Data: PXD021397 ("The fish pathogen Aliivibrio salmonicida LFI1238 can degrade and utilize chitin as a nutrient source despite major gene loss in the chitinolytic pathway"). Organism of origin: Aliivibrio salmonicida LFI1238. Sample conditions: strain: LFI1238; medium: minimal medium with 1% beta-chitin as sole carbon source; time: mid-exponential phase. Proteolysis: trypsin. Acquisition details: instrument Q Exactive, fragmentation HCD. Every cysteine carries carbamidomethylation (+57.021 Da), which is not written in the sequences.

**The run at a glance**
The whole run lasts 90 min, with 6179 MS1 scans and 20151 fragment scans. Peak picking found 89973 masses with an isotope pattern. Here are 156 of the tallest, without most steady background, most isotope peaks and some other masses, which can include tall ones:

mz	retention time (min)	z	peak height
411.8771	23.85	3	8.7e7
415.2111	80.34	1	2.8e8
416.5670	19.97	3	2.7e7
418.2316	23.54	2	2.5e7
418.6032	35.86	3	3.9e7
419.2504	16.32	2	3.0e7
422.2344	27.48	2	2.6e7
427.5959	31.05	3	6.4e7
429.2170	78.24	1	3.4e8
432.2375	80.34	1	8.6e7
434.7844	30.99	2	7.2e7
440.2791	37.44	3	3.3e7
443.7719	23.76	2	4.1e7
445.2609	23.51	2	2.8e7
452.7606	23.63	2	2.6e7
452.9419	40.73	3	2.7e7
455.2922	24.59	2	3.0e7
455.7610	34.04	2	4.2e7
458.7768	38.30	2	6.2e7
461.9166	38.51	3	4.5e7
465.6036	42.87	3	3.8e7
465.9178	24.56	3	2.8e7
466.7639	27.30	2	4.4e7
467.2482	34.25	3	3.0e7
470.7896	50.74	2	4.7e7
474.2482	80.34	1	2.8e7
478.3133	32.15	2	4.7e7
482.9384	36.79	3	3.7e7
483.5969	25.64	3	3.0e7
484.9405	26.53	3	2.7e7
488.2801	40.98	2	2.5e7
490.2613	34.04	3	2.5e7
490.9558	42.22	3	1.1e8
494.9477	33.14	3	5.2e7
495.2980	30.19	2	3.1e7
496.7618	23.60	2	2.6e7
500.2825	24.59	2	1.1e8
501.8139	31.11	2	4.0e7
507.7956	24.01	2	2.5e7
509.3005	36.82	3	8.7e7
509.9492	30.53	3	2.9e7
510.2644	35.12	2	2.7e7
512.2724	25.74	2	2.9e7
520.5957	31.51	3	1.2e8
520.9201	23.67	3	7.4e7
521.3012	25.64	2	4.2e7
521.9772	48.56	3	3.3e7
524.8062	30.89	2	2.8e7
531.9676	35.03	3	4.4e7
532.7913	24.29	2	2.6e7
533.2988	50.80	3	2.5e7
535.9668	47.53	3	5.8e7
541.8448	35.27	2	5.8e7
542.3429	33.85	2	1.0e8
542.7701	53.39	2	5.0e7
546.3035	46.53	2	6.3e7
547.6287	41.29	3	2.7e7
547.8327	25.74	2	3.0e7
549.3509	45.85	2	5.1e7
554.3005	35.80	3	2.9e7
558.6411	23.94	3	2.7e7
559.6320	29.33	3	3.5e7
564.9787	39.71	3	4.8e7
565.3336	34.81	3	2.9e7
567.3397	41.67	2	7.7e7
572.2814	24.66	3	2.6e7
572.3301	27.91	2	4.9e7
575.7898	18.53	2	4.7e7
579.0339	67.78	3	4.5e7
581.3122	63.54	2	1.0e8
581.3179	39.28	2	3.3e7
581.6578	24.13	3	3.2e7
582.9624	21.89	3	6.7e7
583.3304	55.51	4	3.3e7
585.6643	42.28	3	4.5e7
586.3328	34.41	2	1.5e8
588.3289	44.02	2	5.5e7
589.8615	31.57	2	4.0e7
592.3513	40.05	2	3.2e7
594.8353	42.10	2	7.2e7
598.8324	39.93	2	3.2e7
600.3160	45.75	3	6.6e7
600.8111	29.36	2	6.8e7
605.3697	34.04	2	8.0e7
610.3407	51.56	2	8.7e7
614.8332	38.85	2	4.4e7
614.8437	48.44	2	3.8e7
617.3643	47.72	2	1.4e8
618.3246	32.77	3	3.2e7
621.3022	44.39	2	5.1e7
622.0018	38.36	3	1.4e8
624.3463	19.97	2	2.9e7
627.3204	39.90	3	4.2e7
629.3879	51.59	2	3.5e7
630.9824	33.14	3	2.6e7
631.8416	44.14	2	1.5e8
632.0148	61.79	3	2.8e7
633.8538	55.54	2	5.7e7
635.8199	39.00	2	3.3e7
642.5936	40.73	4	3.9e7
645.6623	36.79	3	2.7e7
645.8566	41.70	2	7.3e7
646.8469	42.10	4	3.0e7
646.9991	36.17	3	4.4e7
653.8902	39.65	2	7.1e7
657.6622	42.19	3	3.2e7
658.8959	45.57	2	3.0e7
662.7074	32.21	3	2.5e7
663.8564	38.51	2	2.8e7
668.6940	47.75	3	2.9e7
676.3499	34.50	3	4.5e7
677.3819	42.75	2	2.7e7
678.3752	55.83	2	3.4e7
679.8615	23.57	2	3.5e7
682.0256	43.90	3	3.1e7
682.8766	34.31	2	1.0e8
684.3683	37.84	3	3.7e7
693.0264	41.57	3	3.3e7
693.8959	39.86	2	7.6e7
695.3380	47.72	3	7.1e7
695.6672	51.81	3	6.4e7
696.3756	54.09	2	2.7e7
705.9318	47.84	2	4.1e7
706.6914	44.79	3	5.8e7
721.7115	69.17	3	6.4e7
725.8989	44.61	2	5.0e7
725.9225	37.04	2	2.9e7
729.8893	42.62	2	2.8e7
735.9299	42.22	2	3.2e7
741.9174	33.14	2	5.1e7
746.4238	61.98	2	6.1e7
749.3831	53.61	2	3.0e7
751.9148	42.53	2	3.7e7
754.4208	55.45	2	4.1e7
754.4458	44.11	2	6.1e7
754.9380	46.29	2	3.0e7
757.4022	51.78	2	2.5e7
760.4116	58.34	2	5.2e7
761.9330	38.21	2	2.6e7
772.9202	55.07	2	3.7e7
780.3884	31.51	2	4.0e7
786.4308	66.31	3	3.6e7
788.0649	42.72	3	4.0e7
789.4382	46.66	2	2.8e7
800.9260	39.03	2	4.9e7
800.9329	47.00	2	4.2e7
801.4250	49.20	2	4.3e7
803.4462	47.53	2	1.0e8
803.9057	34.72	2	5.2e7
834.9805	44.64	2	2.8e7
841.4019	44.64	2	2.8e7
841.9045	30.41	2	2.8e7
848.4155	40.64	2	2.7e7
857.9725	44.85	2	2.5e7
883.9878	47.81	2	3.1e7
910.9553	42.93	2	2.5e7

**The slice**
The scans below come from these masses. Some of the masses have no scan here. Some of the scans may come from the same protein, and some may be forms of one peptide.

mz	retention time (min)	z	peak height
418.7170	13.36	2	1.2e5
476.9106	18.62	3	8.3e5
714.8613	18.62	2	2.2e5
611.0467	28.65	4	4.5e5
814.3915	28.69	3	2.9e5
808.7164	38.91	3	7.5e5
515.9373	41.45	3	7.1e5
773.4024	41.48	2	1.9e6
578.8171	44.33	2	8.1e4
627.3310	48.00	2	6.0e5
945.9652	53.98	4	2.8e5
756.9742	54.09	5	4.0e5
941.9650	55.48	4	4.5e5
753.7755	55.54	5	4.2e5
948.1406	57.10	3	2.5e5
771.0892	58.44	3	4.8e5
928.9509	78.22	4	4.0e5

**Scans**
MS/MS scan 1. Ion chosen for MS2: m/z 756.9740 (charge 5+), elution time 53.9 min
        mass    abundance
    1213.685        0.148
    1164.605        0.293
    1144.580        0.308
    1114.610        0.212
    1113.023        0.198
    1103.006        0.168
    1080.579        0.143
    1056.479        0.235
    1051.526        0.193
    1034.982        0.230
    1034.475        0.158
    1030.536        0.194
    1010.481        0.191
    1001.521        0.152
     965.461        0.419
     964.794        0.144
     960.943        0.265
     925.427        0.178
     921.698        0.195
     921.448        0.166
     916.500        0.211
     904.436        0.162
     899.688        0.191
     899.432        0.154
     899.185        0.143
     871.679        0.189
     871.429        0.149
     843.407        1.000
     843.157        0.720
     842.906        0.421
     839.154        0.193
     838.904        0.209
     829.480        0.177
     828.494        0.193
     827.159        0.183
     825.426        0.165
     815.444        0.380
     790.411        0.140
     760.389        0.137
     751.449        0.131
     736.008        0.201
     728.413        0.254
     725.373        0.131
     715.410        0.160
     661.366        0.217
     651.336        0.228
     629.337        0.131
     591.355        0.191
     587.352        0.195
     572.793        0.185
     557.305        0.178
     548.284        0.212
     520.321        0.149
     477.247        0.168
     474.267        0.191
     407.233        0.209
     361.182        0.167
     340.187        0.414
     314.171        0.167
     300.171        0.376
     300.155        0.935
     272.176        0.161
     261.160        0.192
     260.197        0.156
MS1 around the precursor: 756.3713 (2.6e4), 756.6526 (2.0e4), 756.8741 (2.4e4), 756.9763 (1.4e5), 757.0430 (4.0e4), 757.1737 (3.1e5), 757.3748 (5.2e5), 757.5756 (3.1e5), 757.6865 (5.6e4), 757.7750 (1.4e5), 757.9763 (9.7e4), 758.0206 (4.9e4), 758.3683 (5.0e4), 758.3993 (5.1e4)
Marked peaks: 260.20 -> y2, 300.16 -> b3, 314.17 -> internal-AEL, 340.19 -> internal-ELP, 407.23 -> y3, 477.25 -> internal-PELH, 520.32 -> y4, 548.28 -> internal-PELHA, 572.79 -> y10²⁺, 591.36 -> y5, 629.34 -> y11²⁺, 661.37 -> internal-PELHAI, 728.41 -> y6, 751.45 -> y7-CH4SO, 815.44 -> y7, 916.50 -> y8, 925.43 -> y16²⁺, 960.94 -> y17²⁺, 964.79 -> y25³⁺, 1010.48 -> y26³⁺, 1030.54 -> y9, 1034.48 -> y18²⁺, 1034.98 -> y18²⁺ 13C, 1080.58 -> y10-CH4SO, 1103.01 -> y19²⁺, 1144.58 -> y10
First choice: VAELPELHAINEFIHFACTSEDINNTSHALM(ox)LK 99%

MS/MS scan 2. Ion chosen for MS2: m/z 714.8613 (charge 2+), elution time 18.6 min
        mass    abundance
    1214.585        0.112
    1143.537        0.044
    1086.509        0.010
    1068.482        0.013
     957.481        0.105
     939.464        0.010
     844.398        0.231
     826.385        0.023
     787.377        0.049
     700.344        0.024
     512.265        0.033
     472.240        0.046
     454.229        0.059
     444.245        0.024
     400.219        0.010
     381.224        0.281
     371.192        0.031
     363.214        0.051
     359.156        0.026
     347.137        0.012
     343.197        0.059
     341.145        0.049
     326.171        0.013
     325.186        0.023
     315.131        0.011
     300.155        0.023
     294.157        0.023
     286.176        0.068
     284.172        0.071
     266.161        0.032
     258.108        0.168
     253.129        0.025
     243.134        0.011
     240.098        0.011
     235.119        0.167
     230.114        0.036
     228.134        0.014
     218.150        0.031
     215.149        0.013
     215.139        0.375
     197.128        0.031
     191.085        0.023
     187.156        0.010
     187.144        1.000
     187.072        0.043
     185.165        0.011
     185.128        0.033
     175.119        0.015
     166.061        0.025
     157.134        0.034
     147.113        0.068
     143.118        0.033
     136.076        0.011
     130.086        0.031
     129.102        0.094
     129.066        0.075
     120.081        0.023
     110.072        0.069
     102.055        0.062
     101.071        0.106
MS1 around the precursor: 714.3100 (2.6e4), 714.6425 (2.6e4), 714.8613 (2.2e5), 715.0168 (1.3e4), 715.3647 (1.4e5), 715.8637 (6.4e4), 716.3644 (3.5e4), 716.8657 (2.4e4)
Marked peaks: 101.07 -> internal-AG-CO, 102.06 -> E immonium, 110.07 -> H immonium, 129.07 -> internal-AG, 129.10 -> y1-H2O, 130.09 -> y1-NH3, 147.11 -> y1, 157.13 -> internal-IA-CO, 185.13 -> internal-IA, 187.07 -> internal-GE, 187.14 -> a2, 197.13 -> b2-H2O, 215.14 -> b2, 235.12 -> internal-PH, 240.10 -> internal-AGE-H2O, 243.13 -> internal-EI, 258.11 -> internal-AGE, 266.16 -> y2-H2O, 284.17 -> y2, 286.18 -> b3, 300.16 -> internal-GEI, 325.19 -> b4-H2O, 343.20 -> b4, 363.21 -> y3-H2O, 371.19 -> internal-IAGE, 381.22 -> y3, 444.25 -> a5, 454.23 -> b5-H2O, 472.24 -> b5, 512.27 -> y4, 700.34 -> y6, 787.38 -> y7, 826.39 -> y8-H2O, 844.40 -> y8, 939.46 -> y9-H2O, 957.48 -> y9, 1143.54 -> y11, 1214.59 -> y12
First choice: TIAGEIGSSTMPHK 99%

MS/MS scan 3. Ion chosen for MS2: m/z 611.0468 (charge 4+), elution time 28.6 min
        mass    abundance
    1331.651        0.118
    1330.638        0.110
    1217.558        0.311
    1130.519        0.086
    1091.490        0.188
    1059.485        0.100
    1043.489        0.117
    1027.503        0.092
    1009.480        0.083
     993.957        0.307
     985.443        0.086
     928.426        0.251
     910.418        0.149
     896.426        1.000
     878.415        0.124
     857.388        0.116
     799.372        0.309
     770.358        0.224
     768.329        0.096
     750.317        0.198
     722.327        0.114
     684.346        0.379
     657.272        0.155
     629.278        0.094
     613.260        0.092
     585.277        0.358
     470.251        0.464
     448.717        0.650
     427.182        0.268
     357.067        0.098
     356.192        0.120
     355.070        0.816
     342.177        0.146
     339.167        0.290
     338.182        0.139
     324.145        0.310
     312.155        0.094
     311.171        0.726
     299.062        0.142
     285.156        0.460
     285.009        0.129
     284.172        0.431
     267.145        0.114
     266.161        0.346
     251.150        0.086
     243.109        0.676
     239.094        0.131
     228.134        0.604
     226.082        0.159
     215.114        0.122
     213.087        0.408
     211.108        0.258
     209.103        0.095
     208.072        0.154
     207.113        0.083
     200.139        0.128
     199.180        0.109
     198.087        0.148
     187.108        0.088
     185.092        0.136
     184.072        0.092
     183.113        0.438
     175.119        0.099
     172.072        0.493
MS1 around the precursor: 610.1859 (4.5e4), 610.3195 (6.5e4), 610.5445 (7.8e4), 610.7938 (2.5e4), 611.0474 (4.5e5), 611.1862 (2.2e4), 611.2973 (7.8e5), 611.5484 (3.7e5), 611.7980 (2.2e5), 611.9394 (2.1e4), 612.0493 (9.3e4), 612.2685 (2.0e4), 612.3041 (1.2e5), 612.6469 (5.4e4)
Marked peaks: 172.07 -> internal-NG, 185.09 -> internal-PD-CO, 200.14 -> a2, 209.10 -> internal-AH, 211.11 -> b2-NH3, 213.09 -> internal-PD, 228.13 -> b2, 243.11 -> internal-NGA, 251.15 -> internal-HL, 266.16 -> y2-H2O, 267.15 -> b3-H2O, 284.17 -> y2, 285.16 -> b3, 312.16 -> internal-PDV, 324.15 -> internal-WH, 338.18 -> b4-H2O, 339.17 -> b4-NH3, 342.18 -> internal-NGAV, 356.19 -> b4, 427.18 -> internal-PDVD, 448.72 -> y7²⁺, 470.25 -> y3, 585.28 -> y4, 613.26 -> internal-PDVDW, 684.35 -> y5, 750.32 -> internal-PDVDWH, 799.37 -> y6, 878.42 -> y7-H2O, 896.43 -> y7, 985.44 -> y17-NH3²⁺, 993.96 -> y17²⁺, 1043.49 -> y18²⁺, 1059.49 -> y8, 1130.52 -> y9, 1217.56 -> y10, 1330.64 -> y11, 1331.65 -> y11 13C
First choice: INGAVGNYNAHLSAYPDVDWHK 99%

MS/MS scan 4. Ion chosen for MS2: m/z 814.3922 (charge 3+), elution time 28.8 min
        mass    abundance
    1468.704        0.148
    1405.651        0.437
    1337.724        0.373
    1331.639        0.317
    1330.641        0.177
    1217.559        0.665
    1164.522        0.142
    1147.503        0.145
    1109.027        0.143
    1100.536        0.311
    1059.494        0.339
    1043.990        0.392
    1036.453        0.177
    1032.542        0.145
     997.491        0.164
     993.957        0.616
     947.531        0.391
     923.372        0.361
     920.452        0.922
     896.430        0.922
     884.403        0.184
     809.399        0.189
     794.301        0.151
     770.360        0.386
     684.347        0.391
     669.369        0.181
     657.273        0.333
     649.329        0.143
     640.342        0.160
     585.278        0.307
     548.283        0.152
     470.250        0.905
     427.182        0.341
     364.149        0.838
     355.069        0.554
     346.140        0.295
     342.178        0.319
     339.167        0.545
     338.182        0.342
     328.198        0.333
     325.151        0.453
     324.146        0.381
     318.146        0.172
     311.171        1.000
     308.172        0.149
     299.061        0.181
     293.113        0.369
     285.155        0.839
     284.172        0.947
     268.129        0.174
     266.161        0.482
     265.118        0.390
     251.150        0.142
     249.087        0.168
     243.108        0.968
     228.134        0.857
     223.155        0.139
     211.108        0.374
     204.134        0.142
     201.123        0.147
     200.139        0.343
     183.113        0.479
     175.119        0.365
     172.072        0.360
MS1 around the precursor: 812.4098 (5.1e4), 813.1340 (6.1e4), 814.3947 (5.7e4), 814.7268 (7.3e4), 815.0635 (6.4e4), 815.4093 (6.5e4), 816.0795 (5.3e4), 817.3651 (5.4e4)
Same neutral mass as scan 3, at another charge and at about the same time. The peaks in common include scan 3's y3, y4, y5, y7, y8, y10, y11 and y17²⁺.
Marked peaks: 172.07 -> internal-NG, 183.11 -> internal-LS-H2O, 200.14 -> a2, 201.12 -> internal-LS, 211.11 -> b2-NH3, 223.16 -> internal-HL-CO, 228.13 -> b2, 243.11 -> internal-NGA, 251.15 -> internal-HL, 266.16 -> y2-H2O, 268.13 -> b3-NH3, 284.17 -> y2, 285.16 -> b3, 324.15 -> internal-WH, 338.18 -> b4-H2O, 339.17 -> b4-NH3, 342.18 -> internal-NGAV, 427.18 -> internal-PDVD, 470.25 -> y3, 585.28 -> y4, 684.35 -> y5, 896.43 -> y7, 993.96 -> y17²⁺, 1059.49 -> y8, 1217.56 -> y10, 1330.64 -> y11
First choice: INGAVGNYNAHLSAYPDVDWHK 99%

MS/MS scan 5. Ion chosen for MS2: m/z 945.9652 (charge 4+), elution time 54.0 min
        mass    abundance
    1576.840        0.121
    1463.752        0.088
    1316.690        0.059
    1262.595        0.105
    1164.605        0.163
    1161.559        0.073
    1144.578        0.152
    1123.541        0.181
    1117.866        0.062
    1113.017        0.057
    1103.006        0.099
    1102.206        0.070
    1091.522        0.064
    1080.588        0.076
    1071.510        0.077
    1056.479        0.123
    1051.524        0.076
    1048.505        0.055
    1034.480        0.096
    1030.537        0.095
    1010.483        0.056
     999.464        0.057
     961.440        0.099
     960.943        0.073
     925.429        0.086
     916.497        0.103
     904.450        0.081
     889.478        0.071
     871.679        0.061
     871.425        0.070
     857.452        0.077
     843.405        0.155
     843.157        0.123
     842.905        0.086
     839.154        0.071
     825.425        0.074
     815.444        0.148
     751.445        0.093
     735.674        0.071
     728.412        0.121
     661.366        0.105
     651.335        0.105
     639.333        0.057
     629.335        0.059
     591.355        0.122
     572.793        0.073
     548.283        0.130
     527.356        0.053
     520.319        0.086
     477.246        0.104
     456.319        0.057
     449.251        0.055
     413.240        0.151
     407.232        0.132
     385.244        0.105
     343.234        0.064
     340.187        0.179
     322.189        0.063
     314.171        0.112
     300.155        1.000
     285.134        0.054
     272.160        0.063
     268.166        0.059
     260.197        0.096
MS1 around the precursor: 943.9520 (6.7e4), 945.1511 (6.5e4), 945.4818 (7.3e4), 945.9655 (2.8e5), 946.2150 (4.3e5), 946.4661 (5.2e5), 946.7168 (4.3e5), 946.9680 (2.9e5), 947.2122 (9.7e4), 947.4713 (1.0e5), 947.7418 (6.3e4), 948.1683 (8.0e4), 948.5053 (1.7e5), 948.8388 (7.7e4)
The same neutral mass as scan 1, in a different charge state and at about the same time. Shared peaks include that scan's y10, y10²⁺, y11²⁺, y16²⁺, y17²⁺, y18²⁺, y19²⁺ and y26³⁺.
Marked peaks: 260.20 -> y2, 272.16 -> a3, 285.13 -> internal-HF, 300.16 -> b3, 314.17 -> internal-AEL, 322.19 -> internal-LHA, 340.19 -> internal-ELP, 343.23 -> y3-CH4SO, 385.24 -> a4, 407.23 -> y3, 413.24 -> b4, 456.32 -> y4-CH4SO, 477.25 -> internal-PELH, 520.32 -> y4, 527.36 -> y5-CH4SO, 548.28 -> internal-PELHA, 572.79 -> y10²⁺, 591.36 -> y5, 629.34 -> y11²⁺, 639.33 -> b6, 661.37 -> internal-PELHAI, 728.41 -> y6, 735.67 -> y19³⁺, 751.45 -> y7-CH4SO, 815.44 -> y7, 857.45 -> b15²⁺, 889.48 -> b8, 916.50 -> y8, 925.43 -> y16²⁺, 960.94 -> y17²⁺, 961.44 -> y17²⁺ 13C, 1010.48 -> y26³⁺, 1030.54 -> y9, 1034.48 -> y18²⁺, 1080.59 -> y10-CH4SO, 1103.01 -> y19²⁺, 1123.54 -> y29³⁺, 1144.58 -> y10, 1262.60 -> b22²⁺, 1316.69 -> b12, 1463.75 -> b13, 1576.84 -> b14
First choice: VAELPELHAINEFIHFACTSEDINNTSHALM(ox)LK 99%

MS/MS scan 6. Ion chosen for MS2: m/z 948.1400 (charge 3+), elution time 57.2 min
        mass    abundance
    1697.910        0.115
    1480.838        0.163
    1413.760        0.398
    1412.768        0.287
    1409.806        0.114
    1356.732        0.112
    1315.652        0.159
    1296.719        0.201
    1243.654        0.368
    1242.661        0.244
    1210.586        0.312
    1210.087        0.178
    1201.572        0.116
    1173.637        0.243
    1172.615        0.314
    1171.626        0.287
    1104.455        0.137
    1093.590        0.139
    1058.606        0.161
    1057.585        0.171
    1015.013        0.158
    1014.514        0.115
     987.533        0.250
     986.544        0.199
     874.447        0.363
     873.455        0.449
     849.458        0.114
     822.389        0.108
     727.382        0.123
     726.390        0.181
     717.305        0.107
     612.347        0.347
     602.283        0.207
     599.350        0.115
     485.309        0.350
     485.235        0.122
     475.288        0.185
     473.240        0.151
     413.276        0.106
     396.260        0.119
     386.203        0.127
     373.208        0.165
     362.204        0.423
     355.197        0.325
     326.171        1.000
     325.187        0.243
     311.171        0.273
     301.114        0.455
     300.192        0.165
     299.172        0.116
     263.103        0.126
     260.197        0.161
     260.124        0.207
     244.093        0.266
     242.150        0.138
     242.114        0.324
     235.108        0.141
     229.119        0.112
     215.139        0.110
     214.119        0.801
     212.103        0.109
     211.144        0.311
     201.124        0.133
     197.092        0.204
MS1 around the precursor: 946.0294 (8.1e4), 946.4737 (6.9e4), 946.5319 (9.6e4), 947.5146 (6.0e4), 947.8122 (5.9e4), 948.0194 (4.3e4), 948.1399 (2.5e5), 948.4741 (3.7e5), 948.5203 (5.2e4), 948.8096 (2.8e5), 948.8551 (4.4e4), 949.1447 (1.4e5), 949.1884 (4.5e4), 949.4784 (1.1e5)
Marked peaks: 197.09 -> b2-NH3, 214.12 -> b2, 242.15 -> internal-GLA, 301.11 -> internal-EGN, 311.17 -> b3, 325.19 -> internal-NPI, 326.17 -> internal-PID, 362.20 -> y3, 473.24 -> internal-PIDF, 475.29 -> y4, 602.28 -> internal-PIDFE, 612.35 -> y5, 726.39 -> y6, 849.46 -> y16²⁺, 873.46 -> y7, 986.54 -> y8, 1014.51 -> y19²⁺, 1015.01 -> y19²⁺ 13C, 1057.59 -> y9, 1172.62 -> y10, 1201.57 -> y22-NH3²⁺, 1210.09 -> y22²⁺, 1210.59 -> y22²⁺ 13C, 1243.65 -> y11, 1356.73 -> y12, 1413.76 -> y13, 1697.91 -> y16
First choice: VNPIDFENSEGNLGLAN(deam)AIFNHLSQK 90%

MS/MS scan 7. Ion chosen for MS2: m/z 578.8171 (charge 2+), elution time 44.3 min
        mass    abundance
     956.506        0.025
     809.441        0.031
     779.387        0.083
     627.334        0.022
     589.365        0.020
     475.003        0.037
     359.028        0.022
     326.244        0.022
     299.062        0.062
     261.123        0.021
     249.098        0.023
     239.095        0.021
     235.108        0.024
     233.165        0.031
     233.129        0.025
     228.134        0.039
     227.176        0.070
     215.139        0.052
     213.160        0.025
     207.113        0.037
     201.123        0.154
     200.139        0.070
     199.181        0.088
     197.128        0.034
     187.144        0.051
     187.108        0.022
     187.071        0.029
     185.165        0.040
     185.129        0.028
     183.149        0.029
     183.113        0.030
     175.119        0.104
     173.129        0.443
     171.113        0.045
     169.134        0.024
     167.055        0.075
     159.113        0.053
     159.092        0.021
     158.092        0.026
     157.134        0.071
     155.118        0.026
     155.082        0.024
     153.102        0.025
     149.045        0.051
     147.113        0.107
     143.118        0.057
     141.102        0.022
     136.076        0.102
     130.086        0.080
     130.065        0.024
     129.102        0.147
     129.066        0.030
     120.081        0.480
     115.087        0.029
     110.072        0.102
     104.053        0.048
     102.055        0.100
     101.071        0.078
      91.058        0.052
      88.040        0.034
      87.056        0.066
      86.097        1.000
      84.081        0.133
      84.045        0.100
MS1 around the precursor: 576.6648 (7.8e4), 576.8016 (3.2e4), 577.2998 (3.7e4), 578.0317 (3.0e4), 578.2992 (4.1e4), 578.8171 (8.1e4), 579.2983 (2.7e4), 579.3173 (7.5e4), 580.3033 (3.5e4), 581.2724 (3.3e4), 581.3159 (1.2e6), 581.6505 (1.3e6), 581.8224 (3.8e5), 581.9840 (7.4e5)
Marked peaks: 84.05 -> E-H2O immonium, 84.08 -> K-NH3 immonium, 86.10 -> L/I immonium, 102.06 -> E immonium, 120.08 -> F immonium, 129.10 -> y1-H2O, 130.09 -> y1-NH3, 136.08 -> Y immonium, 143.12 -> internal-GL-CO, 147.11 -> y1, 171.11 -> internal-GL, 173.13 -> a2, 183.11 -> b2-H2O, 199.18 -> internal-LL-CO, 201.12 -> b2, 207.11 -> internal-FS-CO, 227.18 -> internal-LL, 235.11 -> internal-FS, 809.44 -> y7, 956.51 -> y8
First choice: SIFSEYGLLK 90%

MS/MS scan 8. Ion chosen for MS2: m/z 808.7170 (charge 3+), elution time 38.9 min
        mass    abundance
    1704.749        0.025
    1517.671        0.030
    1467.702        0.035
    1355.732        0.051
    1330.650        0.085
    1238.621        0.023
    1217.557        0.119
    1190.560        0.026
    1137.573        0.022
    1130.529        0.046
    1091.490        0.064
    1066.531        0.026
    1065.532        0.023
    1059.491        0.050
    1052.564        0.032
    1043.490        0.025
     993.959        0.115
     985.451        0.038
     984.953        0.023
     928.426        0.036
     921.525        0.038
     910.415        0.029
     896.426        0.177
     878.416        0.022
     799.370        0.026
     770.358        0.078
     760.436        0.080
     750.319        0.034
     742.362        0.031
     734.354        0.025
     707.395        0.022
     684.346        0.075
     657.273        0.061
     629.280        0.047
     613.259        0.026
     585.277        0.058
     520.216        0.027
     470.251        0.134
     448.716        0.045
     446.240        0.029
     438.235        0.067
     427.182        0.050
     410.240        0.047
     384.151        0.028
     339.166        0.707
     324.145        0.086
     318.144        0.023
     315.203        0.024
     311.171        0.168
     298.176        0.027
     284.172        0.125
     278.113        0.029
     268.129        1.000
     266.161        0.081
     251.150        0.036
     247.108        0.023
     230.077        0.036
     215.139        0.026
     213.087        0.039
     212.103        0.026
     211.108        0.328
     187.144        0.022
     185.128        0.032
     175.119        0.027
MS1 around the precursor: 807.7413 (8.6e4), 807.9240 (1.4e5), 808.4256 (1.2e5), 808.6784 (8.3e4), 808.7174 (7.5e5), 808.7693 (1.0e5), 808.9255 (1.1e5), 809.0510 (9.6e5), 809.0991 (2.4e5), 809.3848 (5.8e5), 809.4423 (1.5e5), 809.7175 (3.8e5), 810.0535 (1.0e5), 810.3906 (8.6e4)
Against scan 4, the neutral mass is about 17.03 Da lighter. Shared peaks include that scan's y3, y4, y5, y7, y8, y10, y11 and y17²⁺. Moved by the same mass: scan 4's b2 to 211.11, b3 to 268.13.
Marked peaks: 211.11 -> b2, 213.09 -> internal-PD, 251.15 -> internal-HL, 266.16 -> y2-H2O, 268.13 -> b3, 278.11 -> internal-NY, 284.17 -> y2, 311.17 -> a4, 324.15 -> internal-WH, 339.17 -> b4, 410.24 -> a5, 427.18 -> internal-PDVD, 438.24 -> b5, 448.72 -> y7²⁺, 470.25 -> y3, 585.28 -> y4, 613.26 -> internal-PDVDW, 684.35 -> y5, 734.35 -> y12²⁺, 750.32 -> internal-PDVDWH, 799.37 -> y6, 878.42 -> y7-H2O, 896.43 -> y7, 984.95 -> y17-H2O²⁺, 985.45 -> y17-NH3²⁺, 993.96 -> y17²⁺, 1043.49 -> y18²⁺, 1059.49 -> y8, 1130.53 -> y9, 1190.56 -> b12-NH3, 1217.56 -> y10, 1330.65 -> y11, 1467.70 -> y12
First choice: IN(-nh3)GAVGNYNAHLSAYPDVDWHK 75%

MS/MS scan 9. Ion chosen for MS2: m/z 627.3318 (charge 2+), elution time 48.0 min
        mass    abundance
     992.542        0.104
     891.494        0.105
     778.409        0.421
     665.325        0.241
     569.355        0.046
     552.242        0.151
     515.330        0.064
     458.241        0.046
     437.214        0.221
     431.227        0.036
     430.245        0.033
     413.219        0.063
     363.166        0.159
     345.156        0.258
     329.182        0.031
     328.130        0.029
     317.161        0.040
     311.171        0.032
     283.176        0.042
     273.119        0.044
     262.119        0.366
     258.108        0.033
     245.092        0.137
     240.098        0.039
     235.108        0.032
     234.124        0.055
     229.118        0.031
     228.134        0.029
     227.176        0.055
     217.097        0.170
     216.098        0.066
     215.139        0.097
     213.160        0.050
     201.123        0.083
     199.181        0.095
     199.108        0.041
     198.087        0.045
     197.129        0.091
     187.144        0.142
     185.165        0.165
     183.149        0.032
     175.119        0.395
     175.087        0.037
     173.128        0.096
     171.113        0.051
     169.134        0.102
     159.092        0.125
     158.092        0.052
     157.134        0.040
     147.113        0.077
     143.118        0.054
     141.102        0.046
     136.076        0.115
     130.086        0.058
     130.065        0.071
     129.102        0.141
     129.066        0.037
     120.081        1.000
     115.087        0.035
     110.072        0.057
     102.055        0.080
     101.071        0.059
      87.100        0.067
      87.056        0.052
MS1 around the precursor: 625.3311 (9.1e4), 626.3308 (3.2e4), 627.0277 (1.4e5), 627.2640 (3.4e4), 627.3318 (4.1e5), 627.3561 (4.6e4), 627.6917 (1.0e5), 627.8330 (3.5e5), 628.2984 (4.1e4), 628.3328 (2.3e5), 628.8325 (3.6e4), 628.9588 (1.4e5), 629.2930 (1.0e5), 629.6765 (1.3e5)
Marked peaks: 87.06 -> N immonium, 120.08 -> F immonium, 158.09 -> y1-NH3, 175.12 -> y1, 187.14 -> internal-TI-CO, 197.13 -> internal-TI-H2O, 198.09 -> internal-NT-H2O, 199.18 -> internal-IL-CO, 201.12 -> internal-LD-CO, 215.14 -> internal-TI, 216.10 -> internal-NT, 227.18 -> internal-IL, 229.12 -> internal-LD, 234.12 -> a2, 245.09 -> b2-NH3, 262.12 -> b2, 273.12 -> y2-NH3, 311.17 -> internal-NTI-H2O, 329.18 -> internal-NTI, 345.16 -> b3-H2O, 363.17 -> b3, 437.21 -> y3, 458.24 -> b4-H2O, 552.24 -> y4, 665.33 -> y5, 778.41 -> y6, 891.49 -> y7, 992.54 -> y8
First choice: FNTILLDFDR 99%

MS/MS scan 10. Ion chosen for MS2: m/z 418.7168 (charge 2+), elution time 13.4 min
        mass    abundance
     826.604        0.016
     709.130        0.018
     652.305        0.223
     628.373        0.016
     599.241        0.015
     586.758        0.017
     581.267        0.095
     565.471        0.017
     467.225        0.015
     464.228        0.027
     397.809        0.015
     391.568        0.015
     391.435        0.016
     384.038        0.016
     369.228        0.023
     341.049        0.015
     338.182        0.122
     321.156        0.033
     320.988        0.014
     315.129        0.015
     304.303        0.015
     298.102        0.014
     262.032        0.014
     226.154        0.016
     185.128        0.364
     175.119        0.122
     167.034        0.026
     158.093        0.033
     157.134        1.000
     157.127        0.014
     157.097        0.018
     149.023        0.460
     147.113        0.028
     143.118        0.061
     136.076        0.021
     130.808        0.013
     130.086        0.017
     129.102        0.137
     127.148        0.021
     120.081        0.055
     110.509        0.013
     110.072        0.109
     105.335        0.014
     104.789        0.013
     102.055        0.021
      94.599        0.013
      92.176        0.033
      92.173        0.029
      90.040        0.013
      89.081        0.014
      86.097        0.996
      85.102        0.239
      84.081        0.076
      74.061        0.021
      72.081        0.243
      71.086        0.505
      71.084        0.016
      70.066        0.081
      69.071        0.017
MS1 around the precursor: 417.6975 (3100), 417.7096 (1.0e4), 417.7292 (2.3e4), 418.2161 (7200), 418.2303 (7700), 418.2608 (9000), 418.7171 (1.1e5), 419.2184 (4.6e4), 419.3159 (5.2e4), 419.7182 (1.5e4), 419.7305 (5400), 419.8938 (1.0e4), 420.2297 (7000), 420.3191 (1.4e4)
Marked peaks: 86.10 -> L/I immonium, 102.06 -> E immonium, 136.08 -> Y immonium, 157.13 -> a2, 158.09 -> y1-NH3, 175.12 -> y1, 185.13 -> b2, 315.13 -> internal-ANE, 321.16 -> y2-NH3, 338.18 -> y2, 467.23 -> y3, 581.27 -> y4, 652.31 -> y5
First choice: ALANEYR 99%

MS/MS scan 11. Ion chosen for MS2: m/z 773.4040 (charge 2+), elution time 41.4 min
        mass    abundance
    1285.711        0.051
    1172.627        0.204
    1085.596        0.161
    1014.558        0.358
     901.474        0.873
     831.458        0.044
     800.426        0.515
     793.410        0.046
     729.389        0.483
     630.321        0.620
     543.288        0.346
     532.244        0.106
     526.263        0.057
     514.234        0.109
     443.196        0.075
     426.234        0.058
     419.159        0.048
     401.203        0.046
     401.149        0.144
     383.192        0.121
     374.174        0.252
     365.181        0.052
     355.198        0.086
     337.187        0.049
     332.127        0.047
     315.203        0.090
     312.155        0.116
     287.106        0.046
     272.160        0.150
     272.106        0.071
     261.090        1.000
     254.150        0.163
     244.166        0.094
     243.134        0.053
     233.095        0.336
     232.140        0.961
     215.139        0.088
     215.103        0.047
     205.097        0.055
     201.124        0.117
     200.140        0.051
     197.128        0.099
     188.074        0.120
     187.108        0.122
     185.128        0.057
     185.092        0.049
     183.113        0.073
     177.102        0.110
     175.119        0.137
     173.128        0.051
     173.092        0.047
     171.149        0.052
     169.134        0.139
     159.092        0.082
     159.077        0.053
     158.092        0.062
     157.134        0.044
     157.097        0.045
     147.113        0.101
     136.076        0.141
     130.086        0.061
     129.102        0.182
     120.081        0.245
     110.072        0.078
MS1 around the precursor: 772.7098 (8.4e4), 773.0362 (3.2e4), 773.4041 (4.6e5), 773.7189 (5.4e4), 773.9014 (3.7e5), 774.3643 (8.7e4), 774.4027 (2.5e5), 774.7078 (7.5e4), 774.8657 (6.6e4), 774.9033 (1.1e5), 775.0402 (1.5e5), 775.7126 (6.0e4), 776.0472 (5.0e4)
Marked peaks: 157.10 -> internal-SP-CO, 157.13 -> internal-AL-CO, 158.09 -> y1-NH3, 159.08 -> internal-SA, 169.13 -> internal-PV-CO, 173.09 -> internal-TA, 173.13 -> internal-LS-CO, 175.12 -> y1, 183.11 -> internal-LS-H2O, 185.09 -> internal-SP, 185.13 -> internal-AL, 187.11 -> internal-VS, 197.13 -> internal-PV, 201.12 -> internal-LS, 215.10 -> internal-VD, 215.14 -> internal-LT, 232.14 -> y2, 233.10 -> a2, 243.13 -> internal-EL, 254.15 -> internal-LSA-H2O, 261.09 -> b2, 272.16 -> internal-LSA, 312.16 -> internal-PVD, 355.20 -> internal-AVSP, 374.17 -> b3, 401.20 -> internal-ELSA, 443.20 -> b4-H2O, 514.23 -> b5-H2O, 526.26 -> y5-NH3, 532.24 -> b5, 543.29 -> y5, 630.32 -> y6, 729.39 -> y7, 800.43 -> y8, 901.47 -> y9, 1014.56 -> y10, 1085.60 -> y11, 1172.63 -> y12, 1285.71 -> y13
First choice: MELSALTAVSPVDGR 99%

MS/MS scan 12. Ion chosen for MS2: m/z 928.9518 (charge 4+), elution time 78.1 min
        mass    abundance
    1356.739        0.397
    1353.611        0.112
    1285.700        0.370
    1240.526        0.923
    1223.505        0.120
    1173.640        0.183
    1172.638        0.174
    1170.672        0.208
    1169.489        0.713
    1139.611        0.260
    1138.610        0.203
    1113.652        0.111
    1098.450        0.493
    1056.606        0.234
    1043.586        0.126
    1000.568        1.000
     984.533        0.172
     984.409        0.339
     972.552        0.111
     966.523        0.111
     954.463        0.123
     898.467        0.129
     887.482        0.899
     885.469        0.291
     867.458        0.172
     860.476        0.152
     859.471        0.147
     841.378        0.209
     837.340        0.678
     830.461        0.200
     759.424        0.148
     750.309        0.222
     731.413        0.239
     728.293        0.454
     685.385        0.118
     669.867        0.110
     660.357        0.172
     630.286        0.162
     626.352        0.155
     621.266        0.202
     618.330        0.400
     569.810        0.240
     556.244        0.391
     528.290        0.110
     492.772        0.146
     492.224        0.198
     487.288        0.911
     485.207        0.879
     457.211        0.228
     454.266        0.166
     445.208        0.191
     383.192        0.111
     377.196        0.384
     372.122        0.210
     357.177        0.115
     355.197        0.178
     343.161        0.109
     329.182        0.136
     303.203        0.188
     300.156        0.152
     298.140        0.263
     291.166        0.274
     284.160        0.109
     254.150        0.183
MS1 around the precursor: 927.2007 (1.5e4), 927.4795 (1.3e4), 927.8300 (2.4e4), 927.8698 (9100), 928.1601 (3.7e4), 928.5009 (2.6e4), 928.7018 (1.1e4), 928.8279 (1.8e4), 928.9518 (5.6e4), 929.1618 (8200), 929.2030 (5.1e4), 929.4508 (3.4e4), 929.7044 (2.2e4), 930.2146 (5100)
Marked peaks: 300.16 -> internal-AEV, 329.18 -> internal-QSI, 343.16 -> internal-LDN, 377.20 -> y3, 492.22 -> y4, 621.27 -> y5, 685.39 -> b7, 750.31 -> y6, 837.34 -> y7, 867.46 -> b9-H2O, 885.47 -> b9, 966.52 -> b10-H2O, 984.41 -> y8, 984.53 -> b10, 1098.45 -> y9, 1138.61 -> b12-H2O, 1139.61 -> b12-H2O 13C, 1169.49 -> y10, 1223.51 -> y11-NH3, 1240.53 -> y11, 1353.61 -> y12, 1356.74 -> b14
First choice: LAATQSIAEVATLSAEANQFLDNIAANFSEEDAMR as its M+1 isotope 80%

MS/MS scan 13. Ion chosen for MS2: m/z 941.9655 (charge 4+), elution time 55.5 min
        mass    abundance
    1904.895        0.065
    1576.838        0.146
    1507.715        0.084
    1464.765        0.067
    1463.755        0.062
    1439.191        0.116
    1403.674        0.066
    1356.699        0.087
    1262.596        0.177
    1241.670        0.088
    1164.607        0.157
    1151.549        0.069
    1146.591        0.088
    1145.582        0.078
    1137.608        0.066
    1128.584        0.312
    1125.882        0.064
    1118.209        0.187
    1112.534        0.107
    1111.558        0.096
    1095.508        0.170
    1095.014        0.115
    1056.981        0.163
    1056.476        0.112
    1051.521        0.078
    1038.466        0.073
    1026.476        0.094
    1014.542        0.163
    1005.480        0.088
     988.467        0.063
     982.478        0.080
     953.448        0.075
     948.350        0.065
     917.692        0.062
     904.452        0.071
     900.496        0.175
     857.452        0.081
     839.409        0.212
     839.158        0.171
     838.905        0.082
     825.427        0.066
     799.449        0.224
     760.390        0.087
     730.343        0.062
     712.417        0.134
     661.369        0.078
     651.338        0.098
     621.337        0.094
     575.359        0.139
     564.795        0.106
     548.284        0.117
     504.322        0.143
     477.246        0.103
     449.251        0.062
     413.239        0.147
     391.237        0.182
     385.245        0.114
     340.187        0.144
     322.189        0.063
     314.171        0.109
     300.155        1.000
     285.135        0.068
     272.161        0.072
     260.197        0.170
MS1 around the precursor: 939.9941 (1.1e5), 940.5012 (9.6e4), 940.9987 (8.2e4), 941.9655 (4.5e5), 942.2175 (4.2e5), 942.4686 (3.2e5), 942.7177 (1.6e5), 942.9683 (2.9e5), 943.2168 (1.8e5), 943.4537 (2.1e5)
Compared with scan 5, this peptide measures about 16.00 Da lighter. The peaks in common include scan 5's b3, b4, b13, b14, b15²⁺, b22²⁺ and y2. Moved by the same mass: that scan's y3 to 391.24, y4 to 504.32, y5 to 575.36, y6 to 712.42, y7 to 799.45.
Marked peaks: 260.20 -> y2, 272.16 -> a3, 285.14 -> internal-HF, 300.16 -> b3, 314.17 -> internal-AEL, 322.19 -> internal-LHA, 340.19 -> internal-ELP, 385.25 -> a4, 391.24 -> y3, 413.24 -> b4, 477.25 -> internal-PELH, 504.32 -> y4, 548.28 -> internal-PELHA, 564.80 -> y10²⁺, 575.36 -> y5, 621.34 -> y11²⁺, 661.37 -> internal-PELHAI, 712.42 -> y6, 730.34 -> y19³⁺, 799.45 -> y7, 857.45 -> b15²⁺, 900.50 -> y8, 1014.54 -> y9, 1026.48 -> y18²⁺, 1095.01 -> y19²⁺, 1095.51 -> y19²⁺ 13C, 1111.56 -> y10-NH3, 1118.21 -> y29³⁺, 1128.58 -> y10, 1151.55 -> y20²⁺, 1241.67 -> y11, 1262.60 -> b22²⁺, 1356.70 -> y12, 1463.76 -> b13, 1464.77 -> b13 13C, 1576.84 -> b14, 1904.90 -> y17
First choice: VAELPELHAINEFIHFACTSEDINNTSHALMLK 99%

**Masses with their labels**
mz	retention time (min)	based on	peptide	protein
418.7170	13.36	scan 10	ALANEYR	purB
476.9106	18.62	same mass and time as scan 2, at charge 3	TIAGEIGSSTMPHK	purB
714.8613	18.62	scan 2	TIAGEIGSSTMPHK	purB
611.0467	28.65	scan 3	INGAVGNYNAHLSAYPDVDWHK	purB
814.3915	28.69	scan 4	INGAVGNYNAHLSAYPDVDWHK	purB
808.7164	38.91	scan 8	IN(-nh3)GAVGNYNAHLSAYPDVDWHK (uncertain)	purB, if the peptide is right
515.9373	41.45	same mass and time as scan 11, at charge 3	MELSALTAVSPVDGR	purB
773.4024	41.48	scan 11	MELSALTAVSPVDGR	purB
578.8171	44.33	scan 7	SIFSEYGLLK	purB
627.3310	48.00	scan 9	FNTILLDFDR	purB
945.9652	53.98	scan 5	VAELPELHAINEFIHFACTSEDINNTSHALM(ox)LK	purB
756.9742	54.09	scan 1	VAELPELHAINEFIHFACTSEDINNTSHALM(ox)LK	purB
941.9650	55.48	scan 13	VAELPELHAINEFIHFACTSEDINNTSHALMLK	purB
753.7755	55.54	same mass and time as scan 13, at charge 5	VAELPELHAINEFIHFACTSEDINNTSHALMLK	purB
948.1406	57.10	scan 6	VNPIDFENSEGNLGLAN(deam)AIFNHLSQK	purB
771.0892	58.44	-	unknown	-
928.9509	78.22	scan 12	LAATQSIAEVATLSAEANQFLDNIAANFSEEDAMR as its M+1 isotope (uncertain)	purB, if the peptide is right

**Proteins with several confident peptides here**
- Scans 1, 2, 3, 4, 5, 6, 7, 9, 10, 11 and 13: 8 peptides of Adenylosuccinate lyase (purB, B6EIL0). These scans cover residues 1-15, 25-34, 104-136, 156-162, 207-228, 265-274 and 289-328 of its 456 residues. Scans 8 and 12 may belong here too.